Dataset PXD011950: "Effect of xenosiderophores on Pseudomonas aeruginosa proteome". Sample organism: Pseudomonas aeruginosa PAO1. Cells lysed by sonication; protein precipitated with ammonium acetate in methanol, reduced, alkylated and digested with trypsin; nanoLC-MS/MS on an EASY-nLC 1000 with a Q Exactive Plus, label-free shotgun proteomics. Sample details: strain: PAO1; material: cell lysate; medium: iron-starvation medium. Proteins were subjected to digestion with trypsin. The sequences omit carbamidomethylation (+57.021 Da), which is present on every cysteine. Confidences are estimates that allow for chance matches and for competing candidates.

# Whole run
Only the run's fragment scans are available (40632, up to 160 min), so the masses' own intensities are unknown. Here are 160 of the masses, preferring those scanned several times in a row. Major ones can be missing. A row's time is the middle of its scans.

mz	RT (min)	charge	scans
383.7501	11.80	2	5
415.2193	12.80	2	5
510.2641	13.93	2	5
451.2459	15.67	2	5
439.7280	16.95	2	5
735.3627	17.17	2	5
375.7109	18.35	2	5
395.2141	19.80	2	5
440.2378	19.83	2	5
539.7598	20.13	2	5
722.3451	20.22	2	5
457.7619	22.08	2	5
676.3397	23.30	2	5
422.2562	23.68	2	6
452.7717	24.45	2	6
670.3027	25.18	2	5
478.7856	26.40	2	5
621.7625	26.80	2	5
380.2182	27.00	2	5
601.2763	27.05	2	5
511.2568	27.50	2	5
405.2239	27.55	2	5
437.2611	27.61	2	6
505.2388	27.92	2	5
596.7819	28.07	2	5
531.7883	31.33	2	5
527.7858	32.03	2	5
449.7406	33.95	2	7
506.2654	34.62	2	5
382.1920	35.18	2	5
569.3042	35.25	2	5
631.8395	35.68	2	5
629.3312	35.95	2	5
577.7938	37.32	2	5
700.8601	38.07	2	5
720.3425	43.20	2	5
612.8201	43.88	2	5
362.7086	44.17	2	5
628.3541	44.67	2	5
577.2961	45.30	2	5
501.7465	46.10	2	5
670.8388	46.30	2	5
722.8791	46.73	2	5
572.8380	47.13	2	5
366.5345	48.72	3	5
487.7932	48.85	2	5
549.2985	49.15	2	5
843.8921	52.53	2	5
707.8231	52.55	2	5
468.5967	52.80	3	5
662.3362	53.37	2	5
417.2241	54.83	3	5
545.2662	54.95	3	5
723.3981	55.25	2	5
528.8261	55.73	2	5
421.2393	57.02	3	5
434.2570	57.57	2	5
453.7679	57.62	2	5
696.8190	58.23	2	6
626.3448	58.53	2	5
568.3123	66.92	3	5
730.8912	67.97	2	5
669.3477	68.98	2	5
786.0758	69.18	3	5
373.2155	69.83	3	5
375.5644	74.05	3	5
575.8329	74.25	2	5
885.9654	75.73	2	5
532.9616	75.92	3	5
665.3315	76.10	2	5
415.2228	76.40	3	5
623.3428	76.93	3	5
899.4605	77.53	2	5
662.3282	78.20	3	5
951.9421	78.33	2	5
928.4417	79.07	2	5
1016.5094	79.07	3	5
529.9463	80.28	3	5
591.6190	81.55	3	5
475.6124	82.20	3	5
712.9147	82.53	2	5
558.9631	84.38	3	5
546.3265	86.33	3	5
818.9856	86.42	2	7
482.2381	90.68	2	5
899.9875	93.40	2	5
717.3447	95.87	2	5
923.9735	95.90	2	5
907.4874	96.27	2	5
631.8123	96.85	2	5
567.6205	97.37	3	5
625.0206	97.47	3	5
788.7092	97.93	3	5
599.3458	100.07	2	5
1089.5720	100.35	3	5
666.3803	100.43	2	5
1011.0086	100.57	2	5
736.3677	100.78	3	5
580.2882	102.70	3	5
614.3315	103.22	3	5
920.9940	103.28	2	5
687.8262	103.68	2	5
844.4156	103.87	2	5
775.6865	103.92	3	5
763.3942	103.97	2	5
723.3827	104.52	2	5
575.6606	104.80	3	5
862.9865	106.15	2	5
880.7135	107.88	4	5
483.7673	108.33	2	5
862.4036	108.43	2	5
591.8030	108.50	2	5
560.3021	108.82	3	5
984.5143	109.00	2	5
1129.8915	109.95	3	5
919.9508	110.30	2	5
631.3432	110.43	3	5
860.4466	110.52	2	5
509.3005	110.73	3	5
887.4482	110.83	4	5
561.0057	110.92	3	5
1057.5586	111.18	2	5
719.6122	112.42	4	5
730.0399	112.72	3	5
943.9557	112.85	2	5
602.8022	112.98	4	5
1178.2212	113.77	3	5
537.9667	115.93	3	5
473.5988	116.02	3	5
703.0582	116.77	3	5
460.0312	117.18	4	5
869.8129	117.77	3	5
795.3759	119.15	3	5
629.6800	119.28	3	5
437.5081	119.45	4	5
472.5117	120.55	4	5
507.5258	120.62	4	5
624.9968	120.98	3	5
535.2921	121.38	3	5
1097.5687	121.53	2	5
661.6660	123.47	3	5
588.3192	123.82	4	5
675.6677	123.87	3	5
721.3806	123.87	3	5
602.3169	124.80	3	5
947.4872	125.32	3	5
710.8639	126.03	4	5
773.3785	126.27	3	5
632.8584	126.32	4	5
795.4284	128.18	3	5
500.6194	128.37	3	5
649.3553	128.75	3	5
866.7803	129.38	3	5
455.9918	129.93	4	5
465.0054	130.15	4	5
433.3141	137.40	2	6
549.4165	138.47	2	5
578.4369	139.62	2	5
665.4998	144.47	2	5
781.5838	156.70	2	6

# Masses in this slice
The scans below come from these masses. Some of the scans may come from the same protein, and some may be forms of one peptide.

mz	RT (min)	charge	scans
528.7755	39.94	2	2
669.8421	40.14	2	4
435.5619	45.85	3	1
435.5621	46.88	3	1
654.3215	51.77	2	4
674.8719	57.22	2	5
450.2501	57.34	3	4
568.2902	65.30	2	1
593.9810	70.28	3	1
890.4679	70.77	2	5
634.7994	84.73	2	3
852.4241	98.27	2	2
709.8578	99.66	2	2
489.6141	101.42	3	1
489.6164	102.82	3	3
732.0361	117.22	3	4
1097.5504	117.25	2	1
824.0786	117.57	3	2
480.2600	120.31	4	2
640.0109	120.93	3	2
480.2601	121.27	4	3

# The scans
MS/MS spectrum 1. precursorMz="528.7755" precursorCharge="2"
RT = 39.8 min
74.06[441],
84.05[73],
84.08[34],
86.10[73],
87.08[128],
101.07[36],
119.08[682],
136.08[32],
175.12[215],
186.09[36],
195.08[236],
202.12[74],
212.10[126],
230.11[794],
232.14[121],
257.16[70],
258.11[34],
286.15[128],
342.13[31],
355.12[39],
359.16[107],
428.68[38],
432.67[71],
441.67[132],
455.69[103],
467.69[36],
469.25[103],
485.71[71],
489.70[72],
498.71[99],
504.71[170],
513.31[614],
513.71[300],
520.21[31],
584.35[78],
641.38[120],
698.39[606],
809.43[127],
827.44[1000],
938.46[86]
Peak labels: 175.12: y1 +R | 232.14: y2 +G | 513.31: y5 +PAI | 257.16: y5^2+ | 584.35: y6 +A | 698.39: y8 +GG | 827.44: y9 +E | 230.11: b2 +TQ | 359.16: b3 +E | 809.43: y9-18 | 938.46: y10-17 | 469.25: y10-18^2+ | 212.10: b2-18 | 342.13: b3-17 | 74.06: a1 | 202.12: a2 | 186.09: GGA internal | 258.11: QE internal | 84.05: immonium E-18 | 86.10: immonium L/I | 101.07: immonium Q
Call: TQEGGAPAIGR
Chance of being right: 0.99
Source protein: Probable non-ribosomal peptide synthetase (PA2402, Q9I179)

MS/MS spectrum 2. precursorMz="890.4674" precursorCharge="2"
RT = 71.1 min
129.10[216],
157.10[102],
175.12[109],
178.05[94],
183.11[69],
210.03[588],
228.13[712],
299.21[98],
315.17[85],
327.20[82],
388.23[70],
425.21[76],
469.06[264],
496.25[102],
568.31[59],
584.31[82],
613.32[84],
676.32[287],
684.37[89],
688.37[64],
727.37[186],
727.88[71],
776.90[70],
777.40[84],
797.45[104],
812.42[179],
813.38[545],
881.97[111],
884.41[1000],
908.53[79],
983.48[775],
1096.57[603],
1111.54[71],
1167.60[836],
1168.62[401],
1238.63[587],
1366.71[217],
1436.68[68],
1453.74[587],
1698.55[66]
Peak labels: 175.12: y1 +R | 388.23: y4 +AAA | 676.32: y6 +CQ | 813.38: y7 +H | 884.41: y8 +A | 983.48: y9 +V | 1096.57: y10 +L | 1167.60: y11 +A | 584.31: y11^2+ | 1238.63: y12 +A | 1366.71: y13 +Q | 1453.74: y14 +S | 727.37: y14^2+ | 776.90: y15^2+ +V | 812.42: y16^2+ +A | 157.10: b2 +GV | 228.13: b3 +A | 327.20: b4 +V | 613.32: b7 +SQA | 684.37: b8 +A | 797.45: b9 +L | 1436.68: y14-17 | 129.10: a2 | 299.21: a4 | 881.97: parent-17^2+ | 315.17: VSQ internal | 777.40: y15^2+ M+1
Call: GVAVSQAALVAHCQAAAR
Chance of being right: 0.99
Source protein: Probable non-ribosomal peptide synthetase (PA2402, Q9I179)

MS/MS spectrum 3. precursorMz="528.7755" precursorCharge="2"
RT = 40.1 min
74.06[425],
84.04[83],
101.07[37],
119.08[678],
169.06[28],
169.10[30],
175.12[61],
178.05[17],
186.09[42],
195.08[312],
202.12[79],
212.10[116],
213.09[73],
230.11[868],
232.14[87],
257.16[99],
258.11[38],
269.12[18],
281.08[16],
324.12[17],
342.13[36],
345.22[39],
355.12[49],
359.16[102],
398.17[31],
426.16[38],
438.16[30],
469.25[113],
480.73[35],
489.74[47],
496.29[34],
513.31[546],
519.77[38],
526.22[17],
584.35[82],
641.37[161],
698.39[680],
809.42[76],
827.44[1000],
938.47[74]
The same precursor as scan 1 and at about the same time. The peaks in common include that scan's b3, y1, y2, y5, y5^2+, y6, y8 and y9.
Peak labels: 175.12: y1 +R | 232.14: y2 +G | 345.22: y3 +I | 513.31: y5 +PA | 257.16: y5^2+ | 584.35: y6 +A | 641.37: y7 +G | 698.39: y8 +G | 827.44: y9 +E | 230.11: b2 +TQ | 359.16: b3 +E | 496.29: y5-17 | 809.42: y9-18 | 938.47: y10-17 | 469.25: y10-18^2+ | 212.10: b2-18 | 213.09: b2-17 | 342.13: b3-17 | 398.17: b4-18 | 526.22: b6-18 | 74.06: a1 | 202.12: a2 | 519.77: parent-18^2+ | 169.10: AP internal | 186.09: GGA internal | 258.11: QE internal | 84.04: immonium E-18 | 101.07: immonium Q
Call: TQEGGAPAIGR
Chance of being right: 0.99
Source protein: Probable non-ribosomal peptide synthetase (PA2402, Q9I179)

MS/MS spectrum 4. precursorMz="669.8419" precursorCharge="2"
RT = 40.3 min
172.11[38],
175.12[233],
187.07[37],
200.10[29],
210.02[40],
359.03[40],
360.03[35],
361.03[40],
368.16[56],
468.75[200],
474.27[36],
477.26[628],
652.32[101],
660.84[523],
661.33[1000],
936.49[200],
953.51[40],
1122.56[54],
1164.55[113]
Peak labels: 175.12: y1 +R | 474.27: y4 +GLE | 953.51: y8 | 477.26: y8^2+ | 200.10: b2 +QA | 1164.55: b11 | 936.49: y8-17 | 468.75: y8-17^2+ | 1122.56: y10-17 | 368.16: b4-18 | 172.11: a2 | 660.84: parent-18^2+ | 661.33: parent-17^2+ | 187.07: GE internal
Call: QAGEPPREGLER
Chance of being right: 0.85
Source protein: Probable non-ribosomal peptide synthetase (PA2402, Q9I179)

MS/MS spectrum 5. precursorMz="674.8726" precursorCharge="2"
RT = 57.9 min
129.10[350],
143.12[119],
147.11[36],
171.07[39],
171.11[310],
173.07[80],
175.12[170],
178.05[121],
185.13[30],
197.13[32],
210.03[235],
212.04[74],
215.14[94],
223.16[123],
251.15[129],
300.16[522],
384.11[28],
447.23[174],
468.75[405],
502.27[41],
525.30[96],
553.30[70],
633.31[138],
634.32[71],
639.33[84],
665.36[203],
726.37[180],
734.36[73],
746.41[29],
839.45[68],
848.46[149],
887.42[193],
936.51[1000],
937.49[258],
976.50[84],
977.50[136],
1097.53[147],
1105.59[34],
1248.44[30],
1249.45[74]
Peak labels: 175.12: y1 +R | 502.27: y4 +AQQ | 639.33: y5 +H | 726.37: y6 +S | 839.45: y7 +L | 468.75: y8^2+ +P | 525.30: y9^2+ +L | 171.11: b2 +VA | 300.16: b3 +E | 143.12: a2
Call: VAELPLSHAQQR
Chance of being right: 0.99
Source protein: Probable non-ribosomal peptide synthetase (PA2402, Q9I179)

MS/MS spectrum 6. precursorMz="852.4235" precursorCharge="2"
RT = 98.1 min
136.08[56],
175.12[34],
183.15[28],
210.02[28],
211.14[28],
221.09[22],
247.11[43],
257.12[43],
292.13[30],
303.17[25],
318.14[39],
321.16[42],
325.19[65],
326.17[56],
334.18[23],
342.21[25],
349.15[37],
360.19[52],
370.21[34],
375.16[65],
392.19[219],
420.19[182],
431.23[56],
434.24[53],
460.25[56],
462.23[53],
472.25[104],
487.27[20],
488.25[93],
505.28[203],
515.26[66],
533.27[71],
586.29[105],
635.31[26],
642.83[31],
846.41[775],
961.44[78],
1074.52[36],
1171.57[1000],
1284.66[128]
Peak labels: 175.12: y1 +R | 472.25: y4 +PAE | 635.31: y5 +Y | 846.41: y7 +PN | 961.44: y8 +D | 1074.52: y9 +L | 1171.57: y10 +P | 586.29: y10^2+ | 1284.66: y11 +L | 642.83: y11^2+ | 257.12: b4 | 420.19: b5 +Y | 533.27: b6 +L | 515.26: b6-18 | 392.19: a5 | 505.28: a6 | 183.15: LP-28 internal | 211.14: LP internal | 221.09: GY internal | 292.13: AGY internal | 326.17: PLD internal | 334.18: GYL internal | 349.15: GAGY internal | 375.16: PNY internal | 431.23: GYLP internal | 136.08: immonium Y
Call: AGAGYLPLDPNYPAER
Chance of being right: 0.99
Source protein: Probable non-ribosomal peptide synthetase (PA2402, Q9I179)

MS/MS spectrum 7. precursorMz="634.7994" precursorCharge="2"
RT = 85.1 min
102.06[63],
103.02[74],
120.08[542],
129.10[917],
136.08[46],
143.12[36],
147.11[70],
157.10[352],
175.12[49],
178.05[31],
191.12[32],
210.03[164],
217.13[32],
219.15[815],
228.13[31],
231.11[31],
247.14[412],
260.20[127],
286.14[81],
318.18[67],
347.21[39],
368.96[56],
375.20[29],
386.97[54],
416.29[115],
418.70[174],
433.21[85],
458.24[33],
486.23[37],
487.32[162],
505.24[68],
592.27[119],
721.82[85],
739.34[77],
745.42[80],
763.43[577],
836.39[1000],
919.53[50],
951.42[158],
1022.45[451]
Peak labels: 175.12: y1 +R | 505.24: y5 | 592.27: y6 +S | 739.34: y7 +F | 836.39: y8 +P | 418.70: y8^2+ | 951.42: y9 +D | 1022.45: y10 +A | 247.14: b2 +FV | 318.18: b3 +A | 433.21: b4 +D | 219.15: a2 | 286.14: VAD internal | 102.06: immonium E | 120.08: immonium F
Call: FVADPFSGSGER
Chance of being right: 0.99
Source protein: Probable non-ribosomal peptide synthetase (PA2402, Q9I179)

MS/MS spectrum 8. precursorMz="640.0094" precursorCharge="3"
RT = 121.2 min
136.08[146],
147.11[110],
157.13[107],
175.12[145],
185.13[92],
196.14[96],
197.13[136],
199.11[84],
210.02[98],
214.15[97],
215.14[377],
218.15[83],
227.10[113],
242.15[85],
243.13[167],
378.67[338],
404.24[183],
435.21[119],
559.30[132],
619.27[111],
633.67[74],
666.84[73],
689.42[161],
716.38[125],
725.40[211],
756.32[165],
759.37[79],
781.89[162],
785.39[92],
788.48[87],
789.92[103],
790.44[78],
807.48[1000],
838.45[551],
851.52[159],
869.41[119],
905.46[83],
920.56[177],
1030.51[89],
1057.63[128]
Peak labels: 175.12: y1 +R | 807.48: y7 | 404.24: y7^2+ | 920.56: y8 +L | 1057.63: y9 +H | 725.40: y13^2+ | 789.92: y14^2+ +E | 838.45: y15^2+ +P | 559.30: y15^3+ | 243.13: b2 +LE | 790.44: y7-17 | 215.14: a2 | 199.11: EP-28 internal | 227.10: EP internal | 619.27: PESAAY internal | 136.08: immonium Y
Call: LEPESAAYHLPSVLHVR
Chance of being right: 0.90
Source protein: Probable non-ribosomal peptide synthetase (PA2402, Q9I179)

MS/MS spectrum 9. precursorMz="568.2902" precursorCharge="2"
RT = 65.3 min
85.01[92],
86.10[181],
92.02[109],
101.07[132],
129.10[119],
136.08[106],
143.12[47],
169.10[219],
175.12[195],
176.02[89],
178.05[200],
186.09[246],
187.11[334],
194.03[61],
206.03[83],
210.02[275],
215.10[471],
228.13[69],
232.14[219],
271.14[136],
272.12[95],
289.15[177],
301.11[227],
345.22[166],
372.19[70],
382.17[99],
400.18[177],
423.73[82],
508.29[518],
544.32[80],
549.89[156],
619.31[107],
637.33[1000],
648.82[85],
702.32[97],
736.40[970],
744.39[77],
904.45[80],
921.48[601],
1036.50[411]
Peak labels: 175.12: y1 +R | 232.14: y2 +G | 345.22: y3 +L | 508.29: y4 +Y | 637.33: y5 +E | 736.40: y6 +V | 921.48: y8 +GQ | 1036.50: y9 +D | 215.10: b2 +VD | 272.12: b3 +G | 400.18: b4 +Q | 619.31: y5-18 | 423.73: y7-18^2+ | 382.17: b4-18 | 187.11: a2 | 372.19: a4 | 186.09: GQ internal | 228.13: QV internal | 301.11: DGQ internal | 86.10: immonium L/I | 101.07: immonium Q | 136.08: immonium Y
Call: VDGQVEYLGR
Chance of being right: 0.99
Source protein: Probable non-ribosomal peptide synthetase (PA2402, Q9I179)

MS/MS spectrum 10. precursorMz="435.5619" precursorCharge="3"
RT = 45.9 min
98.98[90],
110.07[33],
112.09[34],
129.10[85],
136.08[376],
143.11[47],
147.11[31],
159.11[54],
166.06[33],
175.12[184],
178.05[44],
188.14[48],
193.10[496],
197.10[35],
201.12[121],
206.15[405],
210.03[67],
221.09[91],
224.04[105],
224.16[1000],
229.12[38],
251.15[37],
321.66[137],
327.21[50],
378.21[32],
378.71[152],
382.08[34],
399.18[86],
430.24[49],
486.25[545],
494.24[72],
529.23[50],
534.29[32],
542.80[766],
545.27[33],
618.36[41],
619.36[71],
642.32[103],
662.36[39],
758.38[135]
Peak labels: 175.12: y1 +R | 758.38: y7 | 486.25: y9^2+ +GR | 542.80: y10^2+ +L | 221.09: b2 +GY | 534.29: y10-17^2+ | 193.10: a2 | 327.21: LGR internal | 112.09: immonium R-17 | 136.08: immonium Y
Call: GYLGRPGQTAER
Chance of being right: 0.90
Source protein: Probable non-ribosomal peptide synthetase (PA2402, Q9I179)

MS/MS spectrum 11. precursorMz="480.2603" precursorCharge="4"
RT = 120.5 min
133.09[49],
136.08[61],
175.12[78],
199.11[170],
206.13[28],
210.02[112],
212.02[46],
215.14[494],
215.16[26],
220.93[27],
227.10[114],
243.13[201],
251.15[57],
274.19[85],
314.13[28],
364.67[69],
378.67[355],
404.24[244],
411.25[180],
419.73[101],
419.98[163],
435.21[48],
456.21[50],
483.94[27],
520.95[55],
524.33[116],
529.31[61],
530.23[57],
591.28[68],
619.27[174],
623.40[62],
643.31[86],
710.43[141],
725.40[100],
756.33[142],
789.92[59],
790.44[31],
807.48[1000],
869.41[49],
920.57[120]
The same neutral mass as scan 8, at another charge. Recurring here: scan 8's b2, y1, y7, y7^2+, y8, y13^2+ and y14^2+.
Peak labels: 175.12: y1 +R | 274.19: y2 +V | 411.25: y3 +H | 206.13: y3^2+ | 524.33: y4 +L | 623.40: y5 +V | 710.43: y6 +S | 807.48: y7 +P | 404.24: y7^2+ | 920.57: y8 +L | 529.31: y9^2+ +H | 725.40: y13^2+ | 483.94: y13^3+ | 789.92: y14^2+ +E | 419.73: y15^4+ +P | 243.13: b2 +LE | 215.14: a2 | 199.11: EP-28 internal | 227.10: EP internal | 251.15: HL internal | 314.13: PES internal | 456.21: PESAA internal | 619.27: PESAAY internal | 136.08: immonium Y | 419.98: y15^4+ M+1
Call: LEPESAAYHLPSVLHVR
Chance of being right: 0.99
Source protein: Probable non-ribosomal peptide synthetase (PA2402, Q9I179)

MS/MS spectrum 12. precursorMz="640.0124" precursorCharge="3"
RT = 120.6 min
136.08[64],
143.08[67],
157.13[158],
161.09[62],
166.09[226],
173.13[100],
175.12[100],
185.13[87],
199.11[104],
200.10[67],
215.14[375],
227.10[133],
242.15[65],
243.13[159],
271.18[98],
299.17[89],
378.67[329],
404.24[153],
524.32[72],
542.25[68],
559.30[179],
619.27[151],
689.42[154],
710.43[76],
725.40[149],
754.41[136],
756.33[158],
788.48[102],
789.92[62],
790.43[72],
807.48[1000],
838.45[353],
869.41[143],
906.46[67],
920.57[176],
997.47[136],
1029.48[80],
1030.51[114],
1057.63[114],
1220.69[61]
The same neutral mass as scan 11, at another charge and at about the same time. The peaks in common include that scan's b2, y1, y6, y7, y7^2+, y8, y13^2+ and y14^2+.
Peak labels: 175.12: y1 +R | 710.43: y6 | 807.48: y7 +P | 404.24: y7^2+ | 920.57: y8 +L | 1057.63: y9 +H | 1220.69: y10 +Y | 725.40: y13^2+ +SAA | 789.92: y14^2+ +E | 838.45: y15^2+ +P | 559.30: y15^3+ | 243.13: b2 +LE | 215.14: a2 | 143.08: AA internal | 199.11: EP-28 internal | 227.10: EP internal | 619.27: PESAAY internal | 136.08: immonium Y | 790.43: y14^2+ M+1
Call: LEPESAAYHLPSVLHVR
Chance of being right: 0.99
Source protein: Probable non-ribosomal peptide synthetase (PA2402, Q9I179)

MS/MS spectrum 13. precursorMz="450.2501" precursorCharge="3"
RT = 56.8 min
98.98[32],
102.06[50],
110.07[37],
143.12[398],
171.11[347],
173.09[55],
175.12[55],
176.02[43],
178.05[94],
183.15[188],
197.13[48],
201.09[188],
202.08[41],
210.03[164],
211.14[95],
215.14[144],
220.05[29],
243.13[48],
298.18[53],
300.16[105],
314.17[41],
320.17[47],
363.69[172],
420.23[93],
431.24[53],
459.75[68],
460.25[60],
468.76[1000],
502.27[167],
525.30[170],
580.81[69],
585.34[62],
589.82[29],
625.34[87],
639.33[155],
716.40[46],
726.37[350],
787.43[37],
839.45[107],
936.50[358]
Same neutral mass as scan 5, in a different charge state. Shared peaks include that scan's b3, y1, y4, y5, y6, y7, y8^2+ and y9^2+.
Peak labels: 175.12: y1 +R | 431.24: y3 +QQ | 502.27: y4 +A | 639.33: y5 +H | 320.17: y5^2+ | 726.37: y6 +S | 363.69: y6^2+ | 839.45: y7 +L | 420.23: y7^2+ | 936.50: y8 +P | 468.76: y8^2+ | 525.30: y9^2+ +L | 589.82: y10^2+ +E | 625.34: y11^2+ +A | 171.11: b2 +VA | 300.16: b3 +E | 460.25: y8-17^2+ | 580.81: y10-18^2+ | 143.12: a2 | 173.09: AE-28 internal | 183.15: LP-28 internal | 201.09: AE internal | 211.14: LP internal | 215.14: EL-28 internal | 243.13: EL internal | 298.18: PLS internal | 314.17: AEL internal | 102.06: immonium E | 110.07: immonium H
Call: VAELPLSHAQQR
Chance of being right: 0.99
Source protein: Probable non-ribosomal peptide synthetase (PA2402, Q9I179)

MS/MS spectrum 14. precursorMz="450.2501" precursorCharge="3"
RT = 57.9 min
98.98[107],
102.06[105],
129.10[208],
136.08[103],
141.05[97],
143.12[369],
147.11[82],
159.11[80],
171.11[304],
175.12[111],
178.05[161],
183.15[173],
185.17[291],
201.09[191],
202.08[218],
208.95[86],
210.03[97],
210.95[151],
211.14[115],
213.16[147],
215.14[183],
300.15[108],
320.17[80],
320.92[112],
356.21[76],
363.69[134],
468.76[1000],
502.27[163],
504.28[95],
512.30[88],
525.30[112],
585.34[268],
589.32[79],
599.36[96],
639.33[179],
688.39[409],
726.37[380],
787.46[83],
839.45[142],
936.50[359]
The same precursor as scan 13. Shared peaks include scan 13's y5, y5^2+, y6, y6^2+, y7, y8, y8^2+ and y9^2+.
Peak labels: 175.12: y1 +R | 502.27: y4 +AQQ | 639.33: y5 +H | 320.17: y5^2+ | 726.37: y6 +S | 363.69: y6^2+ | 839.45: y7 +L | 936.50: y8 +P | 468.76: y8^2+ | 525.30: y9^2+ +L | 171.11: b2 +VA | 300.15: b3 +E | 143.12: a2 | 183.15: LP-28 internal | 201.09: AE internal | 211.14: LP internal | 102.06: immonium E
Call: VAELPLSHAQQR
Chance of being right: 0.99
Source protein: Probable non-ribosomal peptide synthetase (PA2402, Q9I179)

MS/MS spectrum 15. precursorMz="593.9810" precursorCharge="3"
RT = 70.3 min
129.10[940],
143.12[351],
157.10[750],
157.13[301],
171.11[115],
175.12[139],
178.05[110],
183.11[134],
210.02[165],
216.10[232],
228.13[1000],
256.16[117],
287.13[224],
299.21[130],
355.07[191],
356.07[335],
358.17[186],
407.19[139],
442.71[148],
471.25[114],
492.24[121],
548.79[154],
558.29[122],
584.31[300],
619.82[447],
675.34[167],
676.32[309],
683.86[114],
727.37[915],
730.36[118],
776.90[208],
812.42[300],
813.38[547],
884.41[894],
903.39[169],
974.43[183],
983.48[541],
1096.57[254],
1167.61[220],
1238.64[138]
The same neutral mass as scan 2, at another charge. Recurring here: scan 2's y9, y10, y11, y11^2+, y12, y14^2+, y15^2+ and y16^2+.
Peak labels: 175.12: y1 +R | 676.32: y6 | 813.38: y7 +H | 407.19: y7^2+ | 884.41: y8 +A | 442.71: y8^2+ | 983.48: y9 +V | 492.24: y9^2+ | 1096.57: y10 +L | 548.79: y10^2+ | 1167.61: y11 +A | 584.31: y11^2+ | 1238.64: y12 +A | 619.82: y12^2+ | 683.86: y13^2+ +Q | 727.37: y14^2+ +S | 776.90: y15^2+ +V | 812.42: y16^2+ +A | 157.10: b2 +GV | 228.13: b3 +A | 675.34: y13-17^2+ | 129.10: a2 | 143.12: VA-28 internal | 171.11: VA internal | 216.10: SQ internal | 256.16: AAL internal | 287.13: SQA internal | 358.17: SQAA internal
Call: GVAVSQAALVAHCQAAAR
Chance of being right: 0.99
Source protein: Probable non-ribosomal peptide synthetase (PA2402, Q9I179)

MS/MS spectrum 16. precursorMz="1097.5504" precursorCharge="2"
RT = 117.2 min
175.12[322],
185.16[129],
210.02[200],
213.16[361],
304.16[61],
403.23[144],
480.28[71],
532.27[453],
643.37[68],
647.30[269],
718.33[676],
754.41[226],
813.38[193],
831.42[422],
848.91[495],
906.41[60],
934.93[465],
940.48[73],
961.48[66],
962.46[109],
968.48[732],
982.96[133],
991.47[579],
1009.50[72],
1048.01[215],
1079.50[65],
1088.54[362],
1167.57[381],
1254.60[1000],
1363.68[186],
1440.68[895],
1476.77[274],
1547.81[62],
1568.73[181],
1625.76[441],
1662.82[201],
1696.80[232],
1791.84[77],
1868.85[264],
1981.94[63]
Peak labels: 175.12: y1 +R | 304.16: y2 +E | 403.23: y3 +V | 532.27: y4 +E | 647.30: y5 +D | 718.33: y6 +A | 831.42: y7 +L | 968.48: y8 +H | 1167.57: y10 +AQ | 1254.60: y11 +S | 1440.68: y12 +W | 1568.73: y13 +Q | 1625.76: y14 +G | 813.38: y14^2+ | 1696.80: y15 +A | 848.91: y15^2+ | 906.41: y16^2+ +D | 1868.85: y17 +G | 934.93: y17^2+ | 1981.94: y18 +L | 991.47: y18^2+ | 1048.01: y19^2+ +L | 213.16: b2 +VL | 754.41: b8 | 940.48: b9 +W | 1363.68: b13 | 1662.82: b16 +LAD | 1079.50: y9-17 | 982.96: y18-17^2+ | 480.28: b5-18 | 1009.50: b10-18 | 185.16: a2 | 1088.54: parent-18^2+
Call: VLLGDAGQWSAQHLADEVER
Chance of being right: 0.99
Source protein: Probable non-ribosomal peptide synthetase (PA2402, Q9I179)

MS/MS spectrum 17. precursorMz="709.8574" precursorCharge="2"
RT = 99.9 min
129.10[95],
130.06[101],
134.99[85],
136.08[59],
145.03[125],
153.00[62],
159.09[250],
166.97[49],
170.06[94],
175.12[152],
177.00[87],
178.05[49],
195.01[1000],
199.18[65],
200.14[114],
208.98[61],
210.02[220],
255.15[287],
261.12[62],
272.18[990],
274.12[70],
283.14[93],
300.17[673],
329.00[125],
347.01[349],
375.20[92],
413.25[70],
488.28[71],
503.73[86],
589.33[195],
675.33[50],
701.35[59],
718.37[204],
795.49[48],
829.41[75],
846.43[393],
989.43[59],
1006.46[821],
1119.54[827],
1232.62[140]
Peak labels: 175.12: y1 +R | 375.20: y3 +AE | 488.28: y4 +L | 589.33: y5 +T | 718.37: y6 +E | 846.43: y7 +Q | 1006.46: y8 +C | 503.73: y8^2+ | 1119.54: y9 +I | 1232.62: y10 +L | 300.17: b2 +WL | 413.25: b3 +I | 829.41: y7-17 | 989.43: y8-17 | 272.18: a2 | 274.12: IC internal | 159.09: immonium W
Call: WLICQETLAER
Chance of being right: 0.99
Source protein: Probable non-ribosomal peptide synthetase (PA2402, Q9I179)

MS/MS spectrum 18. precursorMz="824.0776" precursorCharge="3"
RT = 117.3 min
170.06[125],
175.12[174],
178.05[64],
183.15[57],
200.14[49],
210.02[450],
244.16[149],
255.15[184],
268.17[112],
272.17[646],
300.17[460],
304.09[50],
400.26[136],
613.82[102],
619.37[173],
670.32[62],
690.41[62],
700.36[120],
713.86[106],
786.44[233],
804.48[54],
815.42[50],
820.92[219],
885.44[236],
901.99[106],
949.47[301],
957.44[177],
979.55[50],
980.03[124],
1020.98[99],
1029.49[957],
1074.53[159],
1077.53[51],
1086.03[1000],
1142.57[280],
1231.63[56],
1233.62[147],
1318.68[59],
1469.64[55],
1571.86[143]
Against scan 17, the neutral mass is about 1051.51 Da heavier. Recurring here: that scan's b2 and y1. Moved by the same mass, divided by the ion's charge: that scan's y8^2+ to 1029.49 (y17^2+ here).
Peak labels: 175.12: y1 +R | 700.36: y6 | 957.44: y8 +PC | 613.82: y10^2+ +RL | 713.86: y12^2+ +AE | 820.92: y14^2+ +TL | 885.44: y15^2+ +E | 949.47: y16^2+ +Q | 1029.49: y17^2+ +C | 1086.03: y18^2+ +I | 1142.57: y19^2+ +L | 300.17: b2 +WL | 1020.98: y17-17^2+ | 1077.53: y18-17^2+ | 272.17: a2
Call: WLICQETLAERLPCPAEVER
Chance of being right: 0.99
Source protein: Probable non-ribosomal peptide synthetase (PA2402, Q9I179)
Apparently also in the isolation window: MGDPLGVMVPAKGEEGVSTLSGVIK (3+, m/z 824.44): 304.09: b3 | 670.32: b7 | 804.48: y8 | 1571.86: y16

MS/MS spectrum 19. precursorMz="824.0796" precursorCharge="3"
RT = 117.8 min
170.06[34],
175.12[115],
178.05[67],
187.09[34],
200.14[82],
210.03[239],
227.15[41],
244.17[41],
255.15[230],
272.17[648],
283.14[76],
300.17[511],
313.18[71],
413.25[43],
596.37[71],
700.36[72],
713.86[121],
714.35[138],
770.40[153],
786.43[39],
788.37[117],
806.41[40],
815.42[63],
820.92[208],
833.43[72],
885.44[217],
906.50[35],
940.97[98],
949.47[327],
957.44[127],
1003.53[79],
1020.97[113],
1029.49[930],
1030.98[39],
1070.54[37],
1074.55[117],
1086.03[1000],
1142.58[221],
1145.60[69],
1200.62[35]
The same precursor as scan 18 and at about the same time. Shared peaks include that scan's y8, y12^2+, y14^2+, y15^2+, y16^2+, y17^2+, y18^2+ and y19^2+.
Peak labels: 175.12: y1 +R | 700.36: y6 | 957.44: y8 +PC | 1070.54: y9 +L | 713.86: y12^2+ +AER | 770.40: y13^2+ +L | 820.92: y14^2+ +T | 885.44: y15^2+ +E | 949.47: y16^2+ +Q | 1029.49: y17^2+ +C | 1086.03: y18^2+ +I | 1142.58: y19^2+ +L | 300.17: b2 +WL | 413.25: b3 +I | 940.97: y16-17^2+ | 1020.97: y17-17^2+ | 272.17: a2 | 714.35: y12^2+ M+1
Call: WLICQETLAERLPCPAEVER
Chance of being right: 0.99
Source protein: Probable non-ribosomal peptide synthetase (PA2402, Q9I179)

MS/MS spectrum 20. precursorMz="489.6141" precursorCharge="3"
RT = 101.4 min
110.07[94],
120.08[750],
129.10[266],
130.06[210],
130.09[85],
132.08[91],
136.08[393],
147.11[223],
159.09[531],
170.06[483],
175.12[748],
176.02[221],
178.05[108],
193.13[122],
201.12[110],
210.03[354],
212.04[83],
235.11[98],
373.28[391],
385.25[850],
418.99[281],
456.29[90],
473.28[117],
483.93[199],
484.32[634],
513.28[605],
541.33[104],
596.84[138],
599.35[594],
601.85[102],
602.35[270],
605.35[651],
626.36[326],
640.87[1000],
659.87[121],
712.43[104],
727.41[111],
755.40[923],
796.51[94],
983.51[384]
Peak labels: 175.12: y1 +R | 385.25: y3 +PL | 193.13: y3^2+ | 484.32: y4 +V | 599.35: y5 +D | 712.43: y6 +L | 513.28: b4 | 626.36: b5 +L | 755.40: b6 +E | 983.51: b8 +LD | 727.41: a6 | 483.93: parent-17^3+
Call: LRQDLELDVPLR
Chance of being right: 0.99
Source protein: Probable non-ribosomal peptide synthetase (PA2402, Q9I179)

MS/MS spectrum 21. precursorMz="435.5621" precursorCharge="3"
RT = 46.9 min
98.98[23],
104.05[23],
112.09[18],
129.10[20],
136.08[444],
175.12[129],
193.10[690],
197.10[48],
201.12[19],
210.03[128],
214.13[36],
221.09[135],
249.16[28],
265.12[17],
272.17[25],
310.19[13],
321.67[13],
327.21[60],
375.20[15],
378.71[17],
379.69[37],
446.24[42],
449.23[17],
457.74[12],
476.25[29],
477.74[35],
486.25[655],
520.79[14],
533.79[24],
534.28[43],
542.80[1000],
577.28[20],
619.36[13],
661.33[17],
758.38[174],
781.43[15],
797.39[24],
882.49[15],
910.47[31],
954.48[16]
The same precursor as scan 10. The peaks in common include scan 10's b2, y1, y7, y9^2+ and y10^2+.
Peak labels: 175.12: y1 +R | 375.20: y3 +AE | 476.25: y4 +T | 661.33: y6 +GQ | 758.38: y7 +P | 379.69: y7^2+ | 457.74: y8^2+ +R | 486.25: y9^2+ +G | 542.80: y10^2+ +L | 221.09: b2 +GY | 449.23: y8-17^2+ | 954.48: y9-17 | 477.74: y9-17^2+ | 533.79: y10-18^2+ | 534.28: y10-17^2+ | 193.10: a2 | 214.13: GR internal | 327.21: LGR internal | 112.09: immonium R-17 | 136.08: immonium Y
Call: GYLGRPGQTAER
Chance of being right: 0.99
Source protein: Probable non-ribosomal peptide synthetase (PA2402, Q9I179)

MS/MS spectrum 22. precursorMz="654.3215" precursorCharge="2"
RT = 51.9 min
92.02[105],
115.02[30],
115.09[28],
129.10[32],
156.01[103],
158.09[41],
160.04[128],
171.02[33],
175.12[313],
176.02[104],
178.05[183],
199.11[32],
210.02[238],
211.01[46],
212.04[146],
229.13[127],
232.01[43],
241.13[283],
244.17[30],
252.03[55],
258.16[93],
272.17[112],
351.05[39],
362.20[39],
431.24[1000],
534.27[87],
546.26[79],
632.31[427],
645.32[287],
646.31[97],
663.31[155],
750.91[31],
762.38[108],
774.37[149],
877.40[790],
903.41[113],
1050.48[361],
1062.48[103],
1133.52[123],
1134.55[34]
Peak labels: 175.12: y1 +R | 431.24: y4 +GQA | 546.26: y5 +D | 774.37: y7 +EV | 903.41: y8 +E | 1050.48: y9 +F | 258.16: b2 +TR | 534.27: b4 +FE | 663.31: b5 +E | 762.38: b6 +V | 877.40: b7 +D | 1062.48: b9 +GQ | 1133.52: b10 +A | 158.09: y1-17 | 229.13: y2-17 | 241.13: b2-17
Call: TRFEEVDGQAR
Chance of being right: 0.99
Source protein: Probable non-ribosomal peptide synthetase (PA2402, Q9I179)

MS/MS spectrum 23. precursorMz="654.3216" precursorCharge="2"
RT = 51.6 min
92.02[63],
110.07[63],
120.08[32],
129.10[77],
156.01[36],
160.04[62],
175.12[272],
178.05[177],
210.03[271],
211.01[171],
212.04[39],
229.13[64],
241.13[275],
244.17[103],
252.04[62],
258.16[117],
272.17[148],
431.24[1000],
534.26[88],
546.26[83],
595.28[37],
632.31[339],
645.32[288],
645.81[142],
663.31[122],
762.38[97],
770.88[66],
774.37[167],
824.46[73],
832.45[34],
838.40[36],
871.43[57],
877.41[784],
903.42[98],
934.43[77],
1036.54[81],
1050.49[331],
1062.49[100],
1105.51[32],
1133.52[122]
Same precursor as scan 22 and at about the same time. The peaks in common include scan 22's b9, b10, y1, y4, y5, y7, y8 and y9.
Peak labels: 175.12: y1 +R | 431.24: y4 +GQA | 546.26: y5 +D | 774.37: y7 +EV | 903.42: y8 +E | 1050.49: y9 +F | 258.16: b2 +TR | 534.26: b4 +FE | 663.31: b5 +E | 762.38: b6 +V | 877.41: b7 +D | 934.43: b8 +G | 1062.49: b9 +Q | 1133.52: b10 +A | 229.13: y2-17 | 595.28: y10-17^2+ | 241.13: b2-17 | 645.81: parent-17^2+ | 120.08: immonium F
Call: TRFEEVDGQAR
Chance of being right: 0.99
Source protein: Probable non-ribosomal peptide synthetase (PA2402, Q9I179)

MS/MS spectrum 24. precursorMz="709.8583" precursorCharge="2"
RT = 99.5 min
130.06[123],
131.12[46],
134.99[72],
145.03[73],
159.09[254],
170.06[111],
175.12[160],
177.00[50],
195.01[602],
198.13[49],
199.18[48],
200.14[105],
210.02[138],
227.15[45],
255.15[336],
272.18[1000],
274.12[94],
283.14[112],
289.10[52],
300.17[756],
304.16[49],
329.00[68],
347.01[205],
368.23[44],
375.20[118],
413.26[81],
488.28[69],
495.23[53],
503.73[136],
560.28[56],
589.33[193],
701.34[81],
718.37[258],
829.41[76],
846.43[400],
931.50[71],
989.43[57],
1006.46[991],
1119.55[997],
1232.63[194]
The same precursor as scan 17 and at about the same time. The peaks in common include that scan's y4, y5, y6, y7, y8, y8^2+, y9 and y10.
Peak labels: 175.12: y1 +R | 304.16: y2 +E | 375.20: y3 +A | 488.28: y4 +L | 589.33: y5 +T | 718.37: y6 +E | 846.43: y7 +Q | 1006.46: y8 +C | 503.73: y8^2+ | 1119.55: y9 +I | 560.28: y9^2+ | 1232.63: y10 +L | 300.17: b2 +WL | 413.26: b3 +I | 701.34: b5 +CQ | 829.41: y7-17 | 989.43: y8-17 | 495.23: y8-17^2+ | 272.18: a2 | 274.12: IC internal | 289.10: CQ internal | 159.09: immonium W
Call: WLICQETLAER
Chance of being right: 0.99
Source protein: Probable non-ribosomal peptide synthetase (PA2402, Q9I179)

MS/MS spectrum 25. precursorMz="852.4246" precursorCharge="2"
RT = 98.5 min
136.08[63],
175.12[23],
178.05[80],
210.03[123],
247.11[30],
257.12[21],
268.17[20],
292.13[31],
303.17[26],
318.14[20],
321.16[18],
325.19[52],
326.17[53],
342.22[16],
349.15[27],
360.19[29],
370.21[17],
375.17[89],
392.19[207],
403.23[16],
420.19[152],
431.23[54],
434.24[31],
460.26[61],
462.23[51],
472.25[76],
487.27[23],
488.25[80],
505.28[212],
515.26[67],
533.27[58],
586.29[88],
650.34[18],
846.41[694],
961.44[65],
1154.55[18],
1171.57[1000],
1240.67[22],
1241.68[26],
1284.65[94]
Same precursor as scan 6 and at about the same time. Recurring here: that scan's b6, y1, y4, y7, y8, y10, y10^2+ and y11.
Peak labels: 175.12: y1 +R | 472.25: y4 +PAE | 846.41: y7 +PNY | 961.44: y8 +D | 1171.57: y10 +PL | 586.29: y10^2+ | 1284.65: y11 +L | 257.12: b4 | 420.19: b5 +Y | 533.27: b6 +L | 1154.55: y10-17 | 515.26: b6-18 | 392.19: a5 | 505.28: a6 | 292.13: AGY internal | 326.17: PLD internal | 349.15: GAGY internal | 375.17: PNY internal | 431.23: GYLP internal | 136.08: immonium Y
Call: AGAGYLPLDPNYPAER
Chance of being right: 0.90
Source protein: Probable non-ribosomal peptide synthetase (PA2402, Q9I179)

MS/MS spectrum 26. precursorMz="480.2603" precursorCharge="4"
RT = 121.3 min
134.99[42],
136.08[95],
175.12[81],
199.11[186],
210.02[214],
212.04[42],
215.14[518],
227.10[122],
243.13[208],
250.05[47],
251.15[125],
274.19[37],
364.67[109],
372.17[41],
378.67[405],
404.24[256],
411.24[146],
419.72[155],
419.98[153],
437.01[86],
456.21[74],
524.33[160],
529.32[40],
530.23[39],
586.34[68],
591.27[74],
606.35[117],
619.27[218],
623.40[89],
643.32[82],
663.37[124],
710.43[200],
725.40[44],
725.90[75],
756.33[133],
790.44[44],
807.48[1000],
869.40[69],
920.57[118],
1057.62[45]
Same precursor as scan 11. Shared peaks include that scan's y5, y6, y7, y7^2+, y8, y9^2+, y13^2+ and y15^4+.
Peak labels: 175.12: y1 +R | 274.19: y2 +V | 411.24: y3 +H | 524.33: y4 +L | 623.40: y5 +V | 710.43: y6 +S | 807.48: y7 +P | 404.24: y7^2+ | 920.57: y8 +L | 1057.62: y9 +H | 529.32: y9^2+ | 725.40: y13^2+ | 419.72: y15^4+ +PE | 243.13: b2 +LE | 215.14: a2 | 199.11: EP-28 internal | 227.10: EP internal | 251.15: HL internal | 372.17: AYH internal | 456.21: PESAA internal | 619.27: PESAAY internal | 136.08: immonium Y | 725.90: y13^2+ M+1
Call: LEPESAAYHLPSVLHVR
Chance of being right: 0.99
Source protein: Probable non-ribosomal peptide synthetase (PA2402, Q9I179)

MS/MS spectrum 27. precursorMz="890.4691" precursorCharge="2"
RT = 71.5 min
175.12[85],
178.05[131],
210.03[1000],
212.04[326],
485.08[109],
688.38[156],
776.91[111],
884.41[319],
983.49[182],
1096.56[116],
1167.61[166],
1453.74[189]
Same neutral mass as scan 15, at another charge. Recurring here: scan 15's y1, y8, y9, y10, y11 and y15^2+.
Peak labels: 175.12: y1 +R | 884.41: y8 | 983.49: y9 +V | 1096.56: y10 +L | 1167.61: y11 +A | 1453.74: y14 +SQA | 776.91: y15^2+ +V
Call: GVAVSQAALVAHCQAAAR
Chance of being right: 0.90
Source protein: Probable non-ribosomal peptide synthetase (PA2402, Q9I179)

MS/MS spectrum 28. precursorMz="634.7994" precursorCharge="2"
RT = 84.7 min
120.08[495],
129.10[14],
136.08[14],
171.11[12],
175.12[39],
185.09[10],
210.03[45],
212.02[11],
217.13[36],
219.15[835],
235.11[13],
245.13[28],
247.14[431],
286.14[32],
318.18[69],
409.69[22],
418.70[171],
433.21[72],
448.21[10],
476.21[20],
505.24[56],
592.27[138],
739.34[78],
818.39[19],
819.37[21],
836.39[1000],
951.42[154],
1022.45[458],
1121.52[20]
Same precursor as scan 7 and at about the same time. The peaks in common include scan 7's y1, y5, y6, y7, y8, y8^2+, y9 and y10.
Peak labels: 175.12: y1 +R | 448.21: y4 +SGE | 505.24: y5 +G | 592.27: y6 +S | 739.34: y7 +F | 836.39: y8 +P | 418.70: y8^2+ | 951.42: y9 +D | 476.21: y9^2+ | 1022.45: y10 +A | 1121.52: y11 +V | 247.14: b2 +FV | 318.18: b3 +A | 433.21: b4 +D | 818.39: y8-18 | 409.69: y8-18^2+ | 219.15: a2 | 171.11: VA internal | 217.13: PF-28 internal | 235.11: FS internal | 245.13: PF internal | 286.14: VAD internal | 120.08: immonium F
Call: FVADPFSGSGER
Chance of being right: 0.99
Source protein: Probable non-ribosomal peptide synthetase (PA2402, Q9I179)

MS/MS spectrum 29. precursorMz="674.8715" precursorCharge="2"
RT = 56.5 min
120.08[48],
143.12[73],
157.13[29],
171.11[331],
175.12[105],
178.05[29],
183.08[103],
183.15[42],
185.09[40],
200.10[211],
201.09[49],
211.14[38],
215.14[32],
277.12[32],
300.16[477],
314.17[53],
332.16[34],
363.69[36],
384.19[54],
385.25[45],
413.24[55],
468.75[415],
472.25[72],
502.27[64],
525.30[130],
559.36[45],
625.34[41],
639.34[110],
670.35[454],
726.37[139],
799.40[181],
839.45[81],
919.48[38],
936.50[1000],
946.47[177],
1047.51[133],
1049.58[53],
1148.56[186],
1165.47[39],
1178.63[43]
The same neutral mass as scan 13, at another charge and at about the same time. The peaks in common include scan 13's y5, y6, y6^2+, y7, y8, y8^2+, y9^2+ and y11^2+.
Peak labels: 175.12: y1 +R | 502.27: y4 +AQQ | 639.34: y5 +H | 726.37: y6 +S | 363.69: y6^2+ | 839.45: y7 +L | 936.50: y8 +P | 468.75: y8^2+ | 1049.58: y9 +L | 525.30: y9^2+ | 1178.63: y10 +E | 625.34: y11^2+ +A | 171.11: b2 +VA | 300.16: b3 +E | 413.24: b4 +L | 919.48: y8-17 | 143.12: a2 | 385.25: a4 | 183.08: AE-18 internal | 183.15: LP-28 internal | 201.09: AE internal | 211.14: LP internal | 314.17: AEL internal
Call: VAELPLSHAQQR
Chance of being right: 0.99
Source protein: Probable non-ribosomal peptide synthetase (PA2402, Q9I179)
Apparently also in the isolation window: AQTTFEPTPAER (2+, m/z 674.33): 200.10: b2 | 472.25: y4 | 670.35: y6 | 799.40: y7 | 946.47: y8 | 1047.51: y9 | 1148.56: y10

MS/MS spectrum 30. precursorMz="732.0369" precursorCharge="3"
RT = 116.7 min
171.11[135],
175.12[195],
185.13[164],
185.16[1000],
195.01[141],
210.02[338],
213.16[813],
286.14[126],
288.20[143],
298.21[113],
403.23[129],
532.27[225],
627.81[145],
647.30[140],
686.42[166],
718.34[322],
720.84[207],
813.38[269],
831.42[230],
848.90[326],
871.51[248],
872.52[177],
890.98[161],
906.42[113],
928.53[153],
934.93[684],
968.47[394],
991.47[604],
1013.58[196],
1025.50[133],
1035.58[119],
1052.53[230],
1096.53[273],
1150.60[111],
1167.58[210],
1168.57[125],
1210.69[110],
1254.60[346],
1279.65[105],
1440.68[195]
The same neutral mass as scan 16, at another charge. The peaks in common include that scan's y10, y11, y12, y14^2+, y15^2+, y16^2+, y17^2+ and y18^2+.
Peak labels: 175.12: y1 +R | 403.23: y3 +VE | 532.27: y4 +E | 647.30: y5 +D | 718.34: y6 +A | 831.42: y7 +L | 968.47: y8 +H | 1096.53: y9 +Q | 1167.58: y10 +A | 1254.60: y11 +S | 627.81: y11^2+ | 1440.68: y12 +W | 720.84: y12^2+ | 813.38: y14^2+ +GQ | 848.90: y15^2+ +A | 906.42: y16^2+ +D | 934.93: y17^2+ +G | 991.47: y18^2+ +L | 213.16: b2 +VL | 185.16: a2 | 171.11: LG internal | 185.13: LA internal | 286.14: LGD internal
Call: VLLGDAGQWSAQHLADEVER
Chance of being right: 0.99
Source protein: Probable non-ribosomal peptide synthetase (PA2402, Q9I179)

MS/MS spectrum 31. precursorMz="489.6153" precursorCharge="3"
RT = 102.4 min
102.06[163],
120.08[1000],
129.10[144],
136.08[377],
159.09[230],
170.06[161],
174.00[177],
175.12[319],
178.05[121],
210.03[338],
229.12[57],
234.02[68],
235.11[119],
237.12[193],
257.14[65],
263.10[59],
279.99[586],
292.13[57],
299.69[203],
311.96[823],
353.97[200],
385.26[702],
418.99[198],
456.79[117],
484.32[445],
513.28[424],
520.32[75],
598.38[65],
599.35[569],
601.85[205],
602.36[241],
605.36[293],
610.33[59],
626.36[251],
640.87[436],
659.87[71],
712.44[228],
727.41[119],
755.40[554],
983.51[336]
Same precursor as scan 20. Shared peaks include that scan's b5, b6, b8, y1, y3, y4, y5 and y6.
Peak labels: 175.12: y1 +R | 385.26: y3 +PL | 484.32: y4 +V | 599.35: y5 +D | 712.44: y6 +L | 513.28: b4 | 257.14: b4^2+ | 626.36: b5 +L | 755.40: b6 +E | 983.51: b8 +LD | 727.41: a6 | 102.06: immonium E
Call: LRQDLELDVPLR
Chance of being right: 0.99
Source protein: Probable non-ribosomal peptide synthetase (PA2402, Q9I179)

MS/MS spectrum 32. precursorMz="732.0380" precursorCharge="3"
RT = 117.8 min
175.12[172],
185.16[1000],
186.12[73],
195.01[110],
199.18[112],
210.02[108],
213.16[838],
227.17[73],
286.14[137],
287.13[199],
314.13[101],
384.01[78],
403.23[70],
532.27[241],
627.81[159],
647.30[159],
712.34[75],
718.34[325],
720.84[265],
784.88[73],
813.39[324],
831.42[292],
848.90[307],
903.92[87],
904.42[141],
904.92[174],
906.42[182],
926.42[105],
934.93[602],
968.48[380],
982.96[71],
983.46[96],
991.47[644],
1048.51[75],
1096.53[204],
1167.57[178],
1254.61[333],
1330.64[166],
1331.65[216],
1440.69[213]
Same precursor as scan 30. Shared peaks include that scan's y11^2+, y12, y12^2+, y14^2+, y15^2+, y16^2+, y17^2+ and y18^2+.
Peak labels: 175.12: y1 +R | 403.23: y3 +VE | 532.27: y4 +E | 647.30: y5 +D | 718.34: y6 +A | 831.42: y7 +L | 968.48: y8 +H | 1096.53: y9 +Q | 1167.57: y10 +A | 1254.61: y11 +S | 627.81: y11^2+ | 1440.69: y12 +W | 720.84: y12^2+ | 784.88: y13^2+ +Q | 813.39: y14^2+ +G | 848.90: y15^2+ +A | 906.42: y16^2+ +D | 934.93: y17^2+ +G | 991.47: y18^2+ +L | 213.16: b2 +VL | 287.13: y2-17 | 712.34: y12-17^2+ | 982.96: y18-17^2+ | 185.16: a2 | 199.18: LL-28 internal | 227.17: LL internal | 286.14: LGD internal | 983.46: y18-17^2+ M+1
Call: VLLGDAGQWSAQHLADEVER
Chance of being right: 0.99
Source protein: Probable non-ribosomal peptide synthetase (PA2402, Q9I179)

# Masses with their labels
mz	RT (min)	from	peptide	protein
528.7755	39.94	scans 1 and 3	TQEGGAPAIGR	Probable non-ribosomal peptide synthetase (Q9I179)
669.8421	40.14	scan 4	QAGEPPREGLER	Probable non-ribosomal peptide synthetase (Q9I179)
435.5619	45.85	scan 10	GYLGRPGQTAER	Probable non-ribosomal peptide synthetase (Q9I179)
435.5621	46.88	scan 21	GYLGRPGQTAER	Probable non-ribosomal peptide synthetase (Q9I179)
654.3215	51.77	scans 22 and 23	TRFEEVDGQAR	Probable non-ribosomal peptide synthetase (Q9I179)
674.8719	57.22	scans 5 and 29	VAELPLSHAQQR	Probable non-ribosomal peptide synthetase (Q9I179)
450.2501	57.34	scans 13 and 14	VAELPLSHAQQR	Probable non-ribosomal peptide synthetase (Q9I179)
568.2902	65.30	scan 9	VDGQVEYLGR	Probable non-ribosomal peptide synthetase (Q9I179)
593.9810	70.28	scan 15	GVAVSQAALVAHCQAAAR	Probable non-ribosomal peptide synthetase (Q9I179)
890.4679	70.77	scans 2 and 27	GVAVSQAALVAHCQAAAR	Probable non-ribosomal peptide synthetase (Q9I179)
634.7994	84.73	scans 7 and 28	FVADPFSGSGER	Probable non-ribosomal peptide synthetase (Q9I179)
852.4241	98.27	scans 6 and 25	AGAGYLPLDPNYPAER	Probable non-ribosomal peptide synthetase (Q9I179)
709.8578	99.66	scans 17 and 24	WLICQETLAER	Probable non-ribosomal peptide synthetase (Q9I179)
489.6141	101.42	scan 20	LRQDLELDVPLR	Probable non-ribosomal peptide synthetase (Q9I179)
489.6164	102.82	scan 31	LRQDLELDVPLR	Probable non-ribosomal peptide synthetase (Q9I179)
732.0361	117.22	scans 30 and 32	VLLGDAGQWSAQHLADEVER	Probable non-ribosomal peptide synthetase (Q9I179)
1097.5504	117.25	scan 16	VLLGDAGQWSAQHLADEVER	Probable non-ribosomal peptide synthetase (Q9I179)
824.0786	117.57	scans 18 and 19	WLICQETLAERLPCPAEVER	Probable non-ribosomal peptide synthetase (Q9I179)
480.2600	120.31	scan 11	LEPESAAYHLPSVLHVR	Probable non-ribosomal peptide synthetase (Q9I179)
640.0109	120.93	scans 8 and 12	LEPESAAYHLPSVLHVR	Probable non-ribosomal peptide synthetase (Q9I179)
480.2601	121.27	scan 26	LEPESAAYHLPSVLHVR	Probable non-ribosomal peptide synthetase (Q9I179)

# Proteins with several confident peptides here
- Scans 1, 2, 3, 4, 5, 6, 7, 8, 9, 10, 11, 12, 13, 14, 15, 16, 17, 18, 19, 20, 21, 22, 23, 24, 25, 26, 27, 28, 29, 30, 31 and 32: 14 peptides of Probable non-ribosomal peptide synthetase (PA2402, Q9I179). These scans cover residues 2061-2076, 2088-2107, 2147-2164, 2199-2218, 2292-2302, 2337-2360, 2372-2381, 2489-2500, 2538-2549, 2581-2592, 2599-2615 and 2639-2649 of its 5149 residues.